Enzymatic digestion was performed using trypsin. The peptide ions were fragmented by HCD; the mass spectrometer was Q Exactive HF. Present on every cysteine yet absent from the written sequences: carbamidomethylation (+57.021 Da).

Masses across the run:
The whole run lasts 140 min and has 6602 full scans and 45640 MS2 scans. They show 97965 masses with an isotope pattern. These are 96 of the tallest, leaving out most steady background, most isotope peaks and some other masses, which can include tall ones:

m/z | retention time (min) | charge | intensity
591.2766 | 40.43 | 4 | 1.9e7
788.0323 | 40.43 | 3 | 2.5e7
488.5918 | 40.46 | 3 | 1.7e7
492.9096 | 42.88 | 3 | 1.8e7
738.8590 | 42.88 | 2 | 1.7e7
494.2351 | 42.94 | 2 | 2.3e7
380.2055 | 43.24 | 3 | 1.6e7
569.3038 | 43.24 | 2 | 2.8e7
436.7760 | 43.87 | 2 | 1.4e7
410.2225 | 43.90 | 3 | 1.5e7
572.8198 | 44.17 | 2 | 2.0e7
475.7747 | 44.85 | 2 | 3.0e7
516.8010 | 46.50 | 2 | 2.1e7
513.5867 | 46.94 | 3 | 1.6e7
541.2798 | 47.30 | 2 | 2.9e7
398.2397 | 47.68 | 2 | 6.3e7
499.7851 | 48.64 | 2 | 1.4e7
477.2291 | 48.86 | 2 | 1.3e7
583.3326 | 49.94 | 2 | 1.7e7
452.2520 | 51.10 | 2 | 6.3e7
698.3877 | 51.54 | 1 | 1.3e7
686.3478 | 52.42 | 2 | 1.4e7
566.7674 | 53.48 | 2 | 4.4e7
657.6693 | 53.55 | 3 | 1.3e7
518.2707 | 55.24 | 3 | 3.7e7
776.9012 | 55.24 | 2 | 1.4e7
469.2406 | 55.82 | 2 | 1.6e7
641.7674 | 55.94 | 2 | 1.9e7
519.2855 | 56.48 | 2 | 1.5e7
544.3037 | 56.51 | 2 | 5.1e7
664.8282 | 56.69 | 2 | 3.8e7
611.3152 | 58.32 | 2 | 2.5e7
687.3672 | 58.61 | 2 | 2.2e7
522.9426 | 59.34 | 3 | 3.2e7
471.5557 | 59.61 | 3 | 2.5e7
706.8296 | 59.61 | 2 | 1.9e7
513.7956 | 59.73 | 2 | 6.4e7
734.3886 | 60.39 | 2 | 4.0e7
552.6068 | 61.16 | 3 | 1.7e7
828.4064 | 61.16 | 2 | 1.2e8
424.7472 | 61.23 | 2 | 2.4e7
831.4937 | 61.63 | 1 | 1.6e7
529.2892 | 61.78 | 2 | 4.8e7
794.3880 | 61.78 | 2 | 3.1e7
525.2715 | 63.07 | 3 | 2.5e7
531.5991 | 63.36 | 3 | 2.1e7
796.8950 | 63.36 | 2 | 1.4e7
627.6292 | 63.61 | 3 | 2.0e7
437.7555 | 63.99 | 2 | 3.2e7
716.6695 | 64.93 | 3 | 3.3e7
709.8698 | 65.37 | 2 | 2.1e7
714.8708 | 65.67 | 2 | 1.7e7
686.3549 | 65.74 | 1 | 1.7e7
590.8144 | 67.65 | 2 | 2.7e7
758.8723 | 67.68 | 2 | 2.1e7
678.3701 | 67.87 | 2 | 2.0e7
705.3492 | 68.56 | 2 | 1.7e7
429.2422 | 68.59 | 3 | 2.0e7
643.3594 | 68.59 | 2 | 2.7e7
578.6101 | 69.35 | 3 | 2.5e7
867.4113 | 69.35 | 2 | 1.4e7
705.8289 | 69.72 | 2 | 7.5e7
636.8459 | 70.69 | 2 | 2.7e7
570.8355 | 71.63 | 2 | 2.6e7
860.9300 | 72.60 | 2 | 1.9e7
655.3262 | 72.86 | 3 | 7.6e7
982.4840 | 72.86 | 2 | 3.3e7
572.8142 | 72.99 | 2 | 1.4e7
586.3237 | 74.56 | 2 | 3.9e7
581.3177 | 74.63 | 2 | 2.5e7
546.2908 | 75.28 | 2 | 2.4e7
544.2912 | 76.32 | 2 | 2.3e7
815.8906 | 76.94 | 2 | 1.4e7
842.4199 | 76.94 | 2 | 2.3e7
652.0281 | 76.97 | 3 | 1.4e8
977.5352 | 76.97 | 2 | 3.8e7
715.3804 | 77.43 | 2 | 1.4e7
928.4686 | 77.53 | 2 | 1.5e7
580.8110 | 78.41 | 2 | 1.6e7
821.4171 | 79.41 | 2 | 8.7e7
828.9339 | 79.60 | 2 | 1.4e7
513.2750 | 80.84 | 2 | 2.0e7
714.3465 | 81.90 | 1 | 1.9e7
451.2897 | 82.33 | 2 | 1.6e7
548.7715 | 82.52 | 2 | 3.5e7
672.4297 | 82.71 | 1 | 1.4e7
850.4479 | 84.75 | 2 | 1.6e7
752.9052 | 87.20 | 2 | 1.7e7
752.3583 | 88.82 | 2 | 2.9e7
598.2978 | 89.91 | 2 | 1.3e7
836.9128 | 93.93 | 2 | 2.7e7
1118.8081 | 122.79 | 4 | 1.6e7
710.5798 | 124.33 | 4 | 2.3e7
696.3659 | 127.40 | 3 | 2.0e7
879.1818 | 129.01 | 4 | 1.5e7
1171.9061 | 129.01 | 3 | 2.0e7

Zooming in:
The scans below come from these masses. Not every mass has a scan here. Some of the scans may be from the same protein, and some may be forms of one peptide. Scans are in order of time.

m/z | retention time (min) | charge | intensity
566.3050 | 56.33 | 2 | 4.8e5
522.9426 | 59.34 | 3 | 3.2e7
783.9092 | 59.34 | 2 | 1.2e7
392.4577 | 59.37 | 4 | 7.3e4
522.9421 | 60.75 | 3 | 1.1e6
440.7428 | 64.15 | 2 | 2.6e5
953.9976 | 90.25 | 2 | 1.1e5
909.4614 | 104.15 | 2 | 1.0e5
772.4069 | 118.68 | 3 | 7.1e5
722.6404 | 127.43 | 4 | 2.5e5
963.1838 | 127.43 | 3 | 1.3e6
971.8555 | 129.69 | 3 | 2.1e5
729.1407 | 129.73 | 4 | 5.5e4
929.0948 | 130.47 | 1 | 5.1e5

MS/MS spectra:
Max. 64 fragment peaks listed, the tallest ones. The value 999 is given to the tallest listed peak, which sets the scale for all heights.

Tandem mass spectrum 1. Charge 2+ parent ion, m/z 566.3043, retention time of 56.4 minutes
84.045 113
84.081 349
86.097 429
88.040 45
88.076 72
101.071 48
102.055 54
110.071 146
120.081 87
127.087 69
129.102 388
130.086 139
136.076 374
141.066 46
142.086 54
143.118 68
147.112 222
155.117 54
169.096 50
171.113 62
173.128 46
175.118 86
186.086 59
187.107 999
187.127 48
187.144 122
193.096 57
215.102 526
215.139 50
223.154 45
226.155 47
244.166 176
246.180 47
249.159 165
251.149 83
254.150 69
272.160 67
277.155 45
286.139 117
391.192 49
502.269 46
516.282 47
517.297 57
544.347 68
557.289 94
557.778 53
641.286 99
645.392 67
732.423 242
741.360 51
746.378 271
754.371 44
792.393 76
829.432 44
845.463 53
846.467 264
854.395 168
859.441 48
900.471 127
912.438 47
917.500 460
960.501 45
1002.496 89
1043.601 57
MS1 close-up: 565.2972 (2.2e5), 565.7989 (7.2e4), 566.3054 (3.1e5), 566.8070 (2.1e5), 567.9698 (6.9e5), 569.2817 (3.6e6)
Proposed sequence: DVANSTANLVK
Probability correct: 99%
Labelled peaks: a2+ at 187.11; b2+ at 215.10; y9+ at 917.50; immonium L/I at 86.10; y1-H2O+ at 129.10; immonium K-NH3 at 84.08; y8+ at 846.47; y7+ at 732.42; y1+ at 147.11; y1-NH3+ at 130.09; y9-NH3+ at 900.47; b3+ at 286.14; b7-H2O+ at 641.29; internal-VA-CO at 143.12; y5+ at 544.35; y6+ at 645.39; internal-VA at 171.11; internal-AN at 186.09; y2+ at 246.18; a1+ at 88.04; y8-NH3+ at 829.43

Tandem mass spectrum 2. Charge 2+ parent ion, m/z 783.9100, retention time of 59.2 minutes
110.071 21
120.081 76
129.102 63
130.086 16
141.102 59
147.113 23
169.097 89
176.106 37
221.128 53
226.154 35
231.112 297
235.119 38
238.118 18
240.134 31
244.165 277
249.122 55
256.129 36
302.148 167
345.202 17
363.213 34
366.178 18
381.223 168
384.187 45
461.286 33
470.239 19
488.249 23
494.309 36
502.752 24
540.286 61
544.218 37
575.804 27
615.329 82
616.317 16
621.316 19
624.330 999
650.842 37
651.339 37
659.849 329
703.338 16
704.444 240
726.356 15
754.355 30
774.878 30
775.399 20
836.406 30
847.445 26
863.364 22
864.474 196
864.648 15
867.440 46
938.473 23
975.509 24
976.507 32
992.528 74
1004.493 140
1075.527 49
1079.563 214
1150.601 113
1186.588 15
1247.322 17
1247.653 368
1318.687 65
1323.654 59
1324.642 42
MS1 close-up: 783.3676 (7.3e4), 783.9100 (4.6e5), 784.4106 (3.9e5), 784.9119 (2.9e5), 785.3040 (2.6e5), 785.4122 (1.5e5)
Proposed sequence: FTAPASQCPIIHPK
Probability correct: 99%
Labelled peaks: y11++ at 624.33; y11+ at 1247.65; y12++ at 659.85; b2-H2O+ at 231.11; y2+ at 244.17; y6+ at 704.44; y9+ at 1079.56; y7+ at 864.47; y3+ at 381.22; b3-H2O+ at 302.15; y10+ at 1150.60; internal-AP at 169.10; y11-H2O++ at 615.33; immonium F at 120.08; y8+ at 992.53; y12+ at 1318.69; y1-H2O+ at 129.10; y9++ at 540.29; b12+ at 1323.65; internal-AP-CO at 141.10; b2+ at 249.12; a2+ at 221.13; internal-PASQ at 384.19; internal-HP at 235.12; y12-NH3++ at 651.34; internal-PASQC at 544.22; y12-H2O++ at 650.84; internal-PAS at 256.13; y4+ at 494.31; y2-H2O+ at 226.15; y3-H2O+ at 363.21; internal-PIIH at 461.29; internal-APA at 240.13; y10++ at 575.80; y7-NH3+ at 847.45; y8-NH3+ at 975.51; y1+ at 147.11; b5+ at 488.25; b8+ at 863.36; immonium H at 110.07; prec-NH3++ at 775.40; b5-H2O+ at 470.24; internal-PAS-H2O at 238.12; b7+ at 703.34; y1-NH3+ at 130.09; b11+ at 1186.59

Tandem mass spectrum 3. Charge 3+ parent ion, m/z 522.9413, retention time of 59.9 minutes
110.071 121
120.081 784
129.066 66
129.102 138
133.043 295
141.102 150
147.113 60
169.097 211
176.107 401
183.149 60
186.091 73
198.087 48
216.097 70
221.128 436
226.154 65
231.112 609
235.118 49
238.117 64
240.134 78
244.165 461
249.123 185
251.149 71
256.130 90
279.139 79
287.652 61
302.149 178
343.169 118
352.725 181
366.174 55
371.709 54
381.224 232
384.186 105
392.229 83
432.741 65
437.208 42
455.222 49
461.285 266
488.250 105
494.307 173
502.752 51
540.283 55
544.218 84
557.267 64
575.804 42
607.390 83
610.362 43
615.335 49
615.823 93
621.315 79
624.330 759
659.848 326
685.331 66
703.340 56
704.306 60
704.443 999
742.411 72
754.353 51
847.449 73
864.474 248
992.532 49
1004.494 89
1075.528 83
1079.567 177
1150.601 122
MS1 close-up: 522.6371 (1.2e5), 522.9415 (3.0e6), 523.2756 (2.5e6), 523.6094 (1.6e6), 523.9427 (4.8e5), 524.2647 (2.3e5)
The same neutral mass as scan 2, in a different charge state. The peaks in common include scan 2's y7+, y8+, y9+, y9++, y10+, y10++, y11++ and y12++.
Proposed sequence: FTAPASQCPIIHPK
Probability correct: 99%
Labelled peaks: y6+ at 704.44; immonium F at 120.08; y11++ at 624.33; b2-H2O+ at 231.11; y2+ at 244.17; a2+ at 221.13; y12++ at 659.85; immonium C(cam) at 133.04; internal-PIIH at 461.29; y7+ at 864.47; y3+ at 381.22; internal-AP at 169.10; b2+ at 249.12; y6++ at 352.73; b3-H2O+ at 302.15; y9+ at 1079.57; y4+ at 494.31; internal-AP-CO at 141.10; y1-H2O+ at 129.10; y10+ at 1150.60; immonium H at 110.07; internal-PASQ at 384.19; b5+ at 488.25; y11-NH3++ at 615.82; internal-PAS at 256.13; internal-PASQC at 544.22; y5+ at 607.39; internal-APA at 240.13; y7-NH3+ at 847.45; internal-IH at 251.15; internal-SQ at 216.10; b7-H2O+ at 685.33; y7++ at 432.74; y2-H2O+ at 226.15; b6-H2O+ at 557.27; internal-PAS-H2O at 238.12; y1+ at 147.11; b7+ at 703.34; y9++ at 540.28; y8+ at 992.53; internal-HP at 235.12; internal-SQ-H2O at 198.09; y10++ at 575.80

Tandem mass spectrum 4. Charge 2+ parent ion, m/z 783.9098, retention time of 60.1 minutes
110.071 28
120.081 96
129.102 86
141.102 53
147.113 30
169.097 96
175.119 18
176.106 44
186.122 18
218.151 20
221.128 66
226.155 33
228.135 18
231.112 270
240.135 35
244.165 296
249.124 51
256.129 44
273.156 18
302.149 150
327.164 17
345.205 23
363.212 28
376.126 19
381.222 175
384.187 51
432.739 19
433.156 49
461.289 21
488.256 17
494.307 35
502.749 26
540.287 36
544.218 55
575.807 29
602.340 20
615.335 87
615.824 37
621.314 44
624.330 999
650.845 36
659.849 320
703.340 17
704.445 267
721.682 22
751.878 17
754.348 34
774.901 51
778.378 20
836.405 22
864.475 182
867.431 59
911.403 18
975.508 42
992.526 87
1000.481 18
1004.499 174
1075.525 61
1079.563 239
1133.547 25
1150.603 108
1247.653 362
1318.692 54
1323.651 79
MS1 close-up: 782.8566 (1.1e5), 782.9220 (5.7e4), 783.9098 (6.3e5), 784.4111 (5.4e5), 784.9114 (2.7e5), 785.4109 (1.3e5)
The same precursor as scan 2. Shared peaks include that scan's y9+, y9++, y10+, y10++, y11+, y11++, y12+ and y12++.
Proposed sequence: FTAPASQCPIIHPK
Probability correct: 99%
Labelled peaks: y11++ at 624.33; y11+ at 1247.65; y12++ at 659.85; y2+ at 244.17; b2-H2O+ at 231.11; y6+ at 704.45; y9+ at 1079.56; y7+ at 864.48; y3+ at 381.22; b3-H2O+ at 302.15; y10+ at 1150.60; immonium F at 120.08; internal-AP at 169.10; y8+ at 992.53; y1-H2O+ at 129.10; b12+ at 1323.65; a2+ at 221.13; internal-PASQC at 544.22; y12+ at 1318.69; internal-AP-CO at 141.10; b2+ at 249.12; internal-PASQ at 384.19; prec-H2O++ at 774.90; internal-PAS at 256.13; y8-NH3+ at 975.51; y11-NH3++ at 615.82; y9++ at 540.29; y12-H2O++ at 650.85; internal-APA at 240.14; y4+ at 494.31; y2-H2O+ at 226.16; y1+ at 147.11; y10++ at 575.81; y3-H2O+ at 363.21; immonium H at 110.07; internal-PIIH at 461.29; internal-SQC at 376.13; y7++ at 432.74; b7+ at 703.34; internal-APAS at 327.16

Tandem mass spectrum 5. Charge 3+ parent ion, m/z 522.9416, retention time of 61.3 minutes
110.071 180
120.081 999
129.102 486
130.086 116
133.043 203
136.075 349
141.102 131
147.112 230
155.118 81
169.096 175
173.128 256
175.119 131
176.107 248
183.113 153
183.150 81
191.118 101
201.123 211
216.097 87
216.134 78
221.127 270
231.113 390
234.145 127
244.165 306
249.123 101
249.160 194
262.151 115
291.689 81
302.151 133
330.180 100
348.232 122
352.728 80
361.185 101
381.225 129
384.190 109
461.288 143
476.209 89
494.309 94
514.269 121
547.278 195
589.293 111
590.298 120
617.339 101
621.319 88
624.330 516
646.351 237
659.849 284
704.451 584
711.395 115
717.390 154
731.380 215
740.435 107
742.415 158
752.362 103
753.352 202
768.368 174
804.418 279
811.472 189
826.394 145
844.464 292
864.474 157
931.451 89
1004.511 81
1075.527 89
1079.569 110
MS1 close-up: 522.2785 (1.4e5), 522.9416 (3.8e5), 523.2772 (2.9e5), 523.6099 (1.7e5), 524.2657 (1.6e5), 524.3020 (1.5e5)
The same precursor as scan 3. The peaks in common include scan 3's y3+, y4+, y6+, y6++, y7+, y9+, y11++ and y12++.
Proposed sequence: FTAPASQCPIIHPK
Probability correct: 99%
Labelled peaks: immonium F at 120.08; y6+ at 704.45; y11++ at 624.33; y1-H2O+ at 129.10; b2-H2O+ at 231.11; y2+ at 244.17; y12++ at 659.85; a2+ at 221.13; y1+ at 147.11; immonium C(cam) at 133.04; immonium H at 110.07; y7+ at 864.47; internal-PIIH at 461.29; b3-H2O+ at 302.15; y3+ at 381.23; y1-NH3+ at 130.09; y9+ at 1079.57; internal-PASQ at 384.19; b2+ at 249.12; y3++ at 191.12; y4+ at 494.31; y6++ at 352.73

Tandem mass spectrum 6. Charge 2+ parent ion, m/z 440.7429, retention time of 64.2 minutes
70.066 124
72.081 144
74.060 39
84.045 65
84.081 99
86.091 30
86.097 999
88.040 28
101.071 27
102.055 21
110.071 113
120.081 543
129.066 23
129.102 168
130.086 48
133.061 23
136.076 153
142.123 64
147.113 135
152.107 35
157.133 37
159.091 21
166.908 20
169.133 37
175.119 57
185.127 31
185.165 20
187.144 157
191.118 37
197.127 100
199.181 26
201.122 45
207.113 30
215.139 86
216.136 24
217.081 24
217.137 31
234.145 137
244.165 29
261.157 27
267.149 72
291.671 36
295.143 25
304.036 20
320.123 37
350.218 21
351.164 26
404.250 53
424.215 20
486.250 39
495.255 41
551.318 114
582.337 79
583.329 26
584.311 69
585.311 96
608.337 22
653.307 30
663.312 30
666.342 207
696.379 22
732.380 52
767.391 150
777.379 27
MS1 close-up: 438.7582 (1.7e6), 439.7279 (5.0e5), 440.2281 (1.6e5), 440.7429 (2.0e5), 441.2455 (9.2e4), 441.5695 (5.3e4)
Proposed sequence: LTDFGLSK
Probability correct: 90%
Labelled peaks: immonium L/I at 86.10; immonium F at 120.08; y6+ at 666.34; y1-H2O+ at 129.10; a2+ at 187.14; y7+ at 767.39; y2+ at 234.15; y1+ at 147.11; y5+ at 551.32; b2-H2O+ at 197.13; immonium K-NH3 at 84.08; b2+ at 215.14; y4+ at 404.25; y1-NH3+ at 130.09; internal-LS at 201.12; immonium T at 74.06; internal-DFG at 320.12; immonium D at 88.04; internal-TD at 217.08; y2-H2O+ at 216.14

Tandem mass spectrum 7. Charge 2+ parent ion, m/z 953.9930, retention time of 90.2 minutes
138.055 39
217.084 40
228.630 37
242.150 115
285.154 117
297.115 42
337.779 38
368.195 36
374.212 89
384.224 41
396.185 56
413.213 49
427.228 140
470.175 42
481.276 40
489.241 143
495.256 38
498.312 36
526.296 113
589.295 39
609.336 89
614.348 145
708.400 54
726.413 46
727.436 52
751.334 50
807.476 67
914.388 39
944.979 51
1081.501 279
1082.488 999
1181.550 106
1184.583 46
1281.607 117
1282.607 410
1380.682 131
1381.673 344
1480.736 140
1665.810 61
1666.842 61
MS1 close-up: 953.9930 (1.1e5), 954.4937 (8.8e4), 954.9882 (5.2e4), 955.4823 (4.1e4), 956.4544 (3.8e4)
Proposed sequence: INNAVITVPAYFN[Deamidated]DAQR
Probability correct: 65%
Lower-ranked matches: INNAIVTVPAYFN[Deamidated]DAQR, 35%
The peaks leave doubt about the order of one residue pair.
Labelled peaks, taking the likeliest candidate: y9+ at 1082.49; y11+ at 1282.61; y4+ at 489.24; internal-NAV at 285.15; y10+ at 1181.55; y3+ at 374.21; b8-H2O+ at 807.48; b4-NH3+ at 396.19; b7-H2O+ at 708.40; prec-H2O++ at 944.98; y6+ at 751.33; b4+ at 413.21; b7+ at 726.41; y7+ at 914.39; b5-NH3+ at 495.26

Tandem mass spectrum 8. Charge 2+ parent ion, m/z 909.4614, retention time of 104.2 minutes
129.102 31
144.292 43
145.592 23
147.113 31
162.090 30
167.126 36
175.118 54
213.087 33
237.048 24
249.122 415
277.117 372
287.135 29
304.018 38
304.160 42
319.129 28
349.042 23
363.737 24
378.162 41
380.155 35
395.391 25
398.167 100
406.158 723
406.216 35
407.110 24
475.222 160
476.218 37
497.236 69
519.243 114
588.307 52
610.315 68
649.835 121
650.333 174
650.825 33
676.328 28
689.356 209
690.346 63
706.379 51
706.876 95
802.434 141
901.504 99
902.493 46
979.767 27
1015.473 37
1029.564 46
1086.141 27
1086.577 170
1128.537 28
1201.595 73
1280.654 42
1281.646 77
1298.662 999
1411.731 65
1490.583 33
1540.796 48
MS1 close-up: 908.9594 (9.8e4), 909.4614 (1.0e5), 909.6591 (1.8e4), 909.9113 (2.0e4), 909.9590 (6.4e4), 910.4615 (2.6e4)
Proposed sequence: NYELPDGQVITIGNER
Probability correct: 90%
Labelled peaks: y12+ at 1298.66; y6+ at 689.36; y12++ iso1 at 650.33; y10+ at 1086.58; y4+ at 475.22; y7+ at 802.43; y12++ at 649.84; internal-PDGQ at 398.17; y8+ at 901.50; y12-NH3+ at 1281.65; y11+ at 1201.60; internal-PDGQVI at 610.32; y13+ at 1411.73; y1+ at 175.12; y5+ at 588.31; y13++ at 706.38; y14+ at 1540.80; y9+ at 1029.56; y12-H2O+ at 1280.65; y2+ at 304.16; internal-PD at 213.09; y2-NH3+ at 287.14

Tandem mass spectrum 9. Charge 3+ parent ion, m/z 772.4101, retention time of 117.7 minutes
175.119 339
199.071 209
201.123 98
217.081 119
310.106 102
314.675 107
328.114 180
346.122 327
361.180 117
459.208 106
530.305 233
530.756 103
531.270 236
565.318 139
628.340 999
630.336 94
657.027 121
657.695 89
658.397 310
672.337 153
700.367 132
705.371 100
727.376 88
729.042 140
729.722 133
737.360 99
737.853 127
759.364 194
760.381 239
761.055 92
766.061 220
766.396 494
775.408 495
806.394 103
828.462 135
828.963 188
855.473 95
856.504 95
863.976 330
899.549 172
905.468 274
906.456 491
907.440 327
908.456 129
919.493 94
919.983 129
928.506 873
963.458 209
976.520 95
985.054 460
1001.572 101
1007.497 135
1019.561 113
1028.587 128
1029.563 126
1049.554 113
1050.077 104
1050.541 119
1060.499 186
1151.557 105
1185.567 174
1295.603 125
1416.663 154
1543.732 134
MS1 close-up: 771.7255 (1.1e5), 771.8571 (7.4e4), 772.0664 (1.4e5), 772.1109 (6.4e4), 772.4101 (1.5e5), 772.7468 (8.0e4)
Proposed sequence: NNDLEALRQETEQLKNQIR via the M+3 peak
Probability correct: 95%
Labelled peaks: y15++ at 928.51; y16++ at 985.05; y1+ at 175.12; y14++ at 863.98; y5+ at 658.40; y4+ at 530.31; y13++ iso1 at 828.96; y7+ at 899.55; y9++ at 565.32; y13++ at 828.46; b8-H2O+ at 908.46; y15-NH3++ at 919.98; y8+ at 1028.59; y14-NH3++ at 855.47; y16-NH3++ at 976.52; y15-H2O++ at 919.49

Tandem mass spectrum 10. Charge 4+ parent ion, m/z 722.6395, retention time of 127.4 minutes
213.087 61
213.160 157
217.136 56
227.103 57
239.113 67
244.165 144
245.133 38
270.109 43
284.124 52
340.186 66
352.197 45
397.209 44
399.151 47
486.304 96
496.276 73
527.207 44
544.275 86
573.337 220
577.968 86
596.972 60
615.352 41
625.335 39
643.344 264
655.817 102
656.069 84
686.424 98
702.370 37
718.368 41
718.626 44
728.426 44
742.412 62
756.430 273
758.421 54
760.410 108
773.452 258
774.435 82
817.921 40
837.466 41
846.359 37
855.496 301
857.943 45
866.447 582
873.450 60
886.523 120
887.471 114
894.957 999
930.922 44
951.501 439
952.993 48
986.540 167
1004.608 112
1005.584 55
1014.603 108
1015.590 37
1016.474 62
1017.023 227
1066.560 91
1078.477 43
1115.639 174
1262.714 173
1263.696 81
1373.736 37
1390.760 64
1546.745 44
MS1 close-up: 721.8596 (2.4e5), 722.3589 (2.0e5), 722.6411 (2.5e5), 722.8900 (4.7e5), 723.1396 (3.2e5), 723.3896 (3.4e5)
Proposed sequence: VIFGPELVMLGPDEQFTQLSLSGGKPK
Probability correct: 99%
Labelled peaks: y17++ at 894.96; y16++ at 866.45; y18++ at 951.50; b8+ at 855.50; b7+ at 756.43; b6+ at 643.34; y8+ at 773.45; y19++ at 1017.02; y6+ at 573.34; y11+ at 1115.64; y12+ at 1262.71; b9+ at 986.54; b2+ at 213.16; y2+ at 244.17; y9+ at 886.52; y14++ at 760.41; y10+ at 1014.60; y7+ at 686.42; y5+ at 486.30; y20++ at 1066.56; y16+++ at 577.97; internal-PEL at 340.19; y13+ at 1390.76; internal-PD at 213.09; y17+++ at 596.97; internal-PE at 227.10; internal-ML-CO at 217.14; internal-GPE at 284.12; internal-GPDE at 399.15; y16-NH3++ at 857.94; internal-GPEL at 397.21; internal-GPD at 270.11; a6+ at 615.35; y15++ at 817.92; b6-H2O+ at 625.34; internal-ML at 245.13; y13-NH3+ at 1373.74

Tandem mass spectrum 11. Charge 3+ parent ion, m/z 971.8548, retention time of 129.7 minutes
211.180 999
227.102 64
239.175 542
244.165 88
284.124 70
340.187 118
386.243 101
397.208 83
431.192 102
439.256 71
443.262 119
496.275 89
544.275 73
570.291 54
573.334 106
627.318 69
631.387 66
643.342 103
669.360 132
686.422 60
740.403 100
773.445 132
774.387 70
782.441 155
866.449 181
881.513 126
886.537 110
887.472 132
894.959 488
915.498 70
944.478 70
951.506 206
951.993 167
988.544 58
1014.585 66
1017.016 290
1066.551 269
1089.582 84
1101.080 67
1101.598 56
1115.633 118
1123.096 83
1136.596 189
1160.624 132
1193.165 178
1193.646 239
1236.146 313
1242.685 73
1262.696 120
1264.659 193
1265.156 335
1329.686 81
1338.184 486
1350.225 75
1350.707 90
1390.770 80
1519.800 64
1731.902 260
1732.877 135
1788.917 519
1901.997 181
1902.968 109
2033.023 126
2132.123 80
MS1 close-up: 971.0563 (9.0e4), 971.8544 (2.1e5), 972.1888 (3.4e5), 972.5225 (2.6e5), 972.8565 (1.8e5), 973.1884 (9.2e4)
Compared with scan 10, this peptide measures about 26.01 Da heavier. The peaks in common include that scan's y11+, y12+, y13+, y16++, y17++, y18++, y19++ and y20++. Shifted by that mass: that scan's b2+ to 239.18, b6+ to 669.36, b7+ to 782.44, b8+ to 881.51.
Proposed sequence: [Delta:H(2)C(2)]-VIFGPELVMLGPDEQFTQLSLSGGKPK
Probability correct: 75%
Labelled peaks: a2+ at 211.18; b2+ at 239.18; y17+ at 1788.92; y17++ at 894.96; y25++ at 1338.18; y24++ iso1 at 1265.16; y23++ at 1236.15; y19++ at 1017.02; y20++ at 1066.55; y16+ at 1731.90; y18++ at 951.51; y24++ at 1264.66; y18+ at 1902.00; y16++ at 866.45; b7+ at 782.44; b6+ at 669.36; y8+ at 773.45; b8+ at 881.51; y19+ at 2033.02; y12+ at 1262.70; b4+ at 443.26; internal-PEL at 340.19; y11+ at 1115.63; y9+ at 886.54; y6+ at 573.33; internal-FGPE at 431.19; b3+ at 386.24; y2+ at 244.17; y21++ at 1123.10; internal-GPEL at 397.21; y25-NH3++ at 1329.69; y13+ at 1390.77; y20+ at 2132.12; internal-PELV at 439.26; internal-GPE at 284.12; y10+ at 1014.59; y14+ at 1519.80; internal-PE at 227.10; y7+ at 686.42; internal-PELVM at 570.29

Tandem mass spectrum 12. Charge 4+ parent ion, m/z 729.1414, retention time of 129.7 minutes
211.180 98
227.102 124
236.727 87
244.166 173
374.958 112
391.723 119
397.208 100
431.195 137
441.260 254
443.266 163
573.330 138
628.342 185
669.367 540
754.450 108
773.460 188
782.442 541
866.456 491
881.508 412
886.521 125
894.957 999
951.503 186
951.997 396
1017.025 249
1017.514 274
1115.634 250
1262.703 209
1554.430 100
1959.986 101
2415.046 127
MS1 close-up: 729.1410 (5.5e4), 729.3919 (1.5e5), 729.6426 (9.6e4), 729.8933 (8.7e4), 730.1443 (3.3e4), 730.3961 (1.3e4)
Relative to scan 10, this peptide measures about 26.01 Da heavier. Recurring here: that scan's y8+, y9+, y11+, y12+, y16++, y17++, y18++ and y19++. Shifted by that mass: that scan's b6+ to 669.37, b7+ to 782.44, b8+ to 881.51.
Proposed sequence: [Delta:H(2)C(2)]-VIFGPELVMLGPDEQFTQLSLSGGKPK
Probability correct: 90%
Labelled peaks: y17++ at 894.96; b7+ at 782.44; b6+ at 669.37; y16++ at 866.46; b8+ at 881.51; y18++ iso1 at 952.00; y11+ at 1115.63; y19++ at 1017.03; y12+ at 1262.70; y8+ at 773.46; y18++ at 951.50; y2+ at 244.17; b4+ at 443.27; y6+ at 573.33; internal-FGPE at 431.20; y9+ at 886.52; internal-PE at 227.10; a7+ at 754.45; internal-GPEL at 397.21; a2+ at 211.18

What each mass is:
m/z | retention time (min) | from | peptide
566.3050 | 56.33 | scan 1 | DVANSTANLVK
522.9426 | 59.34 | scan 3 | FTAPASQCPIIHPK
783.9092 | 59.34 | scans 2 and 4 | FTAPASQCPIIHPK
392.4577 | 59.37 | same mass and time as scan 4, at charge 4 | FTAPASQCPIIHPK
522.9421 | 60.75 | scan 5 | FTAPASQCPIIHPK
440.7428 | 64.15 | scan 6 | LTDFGLSK
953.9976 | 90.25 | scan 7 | INNAVITVPAYFN[Deamidated]DAQR (uncertain)
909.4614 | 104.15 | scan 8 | NYELPDGQVITIGNER
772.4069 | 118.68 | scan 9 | NNDLEALRQETEQLKNQIR via the M+3 peak
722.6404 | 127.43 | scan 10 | VIFGPELVMLGPDEQFTQLSLSGGKPK
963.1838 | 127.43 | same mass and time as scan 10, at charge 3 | VIFGPELVMLGPDEQFTQLSLSGGKPK
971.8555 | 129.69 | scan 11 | [Delta:H(2)C(2)]-VIFGPELVMLGPDEQFTQLSLSGGKPK (uncertain)
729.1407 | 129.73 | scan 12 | [Delta:H(2)C(2)]-VIFGPELVMLGPDEQFTQLSLSGGKPK
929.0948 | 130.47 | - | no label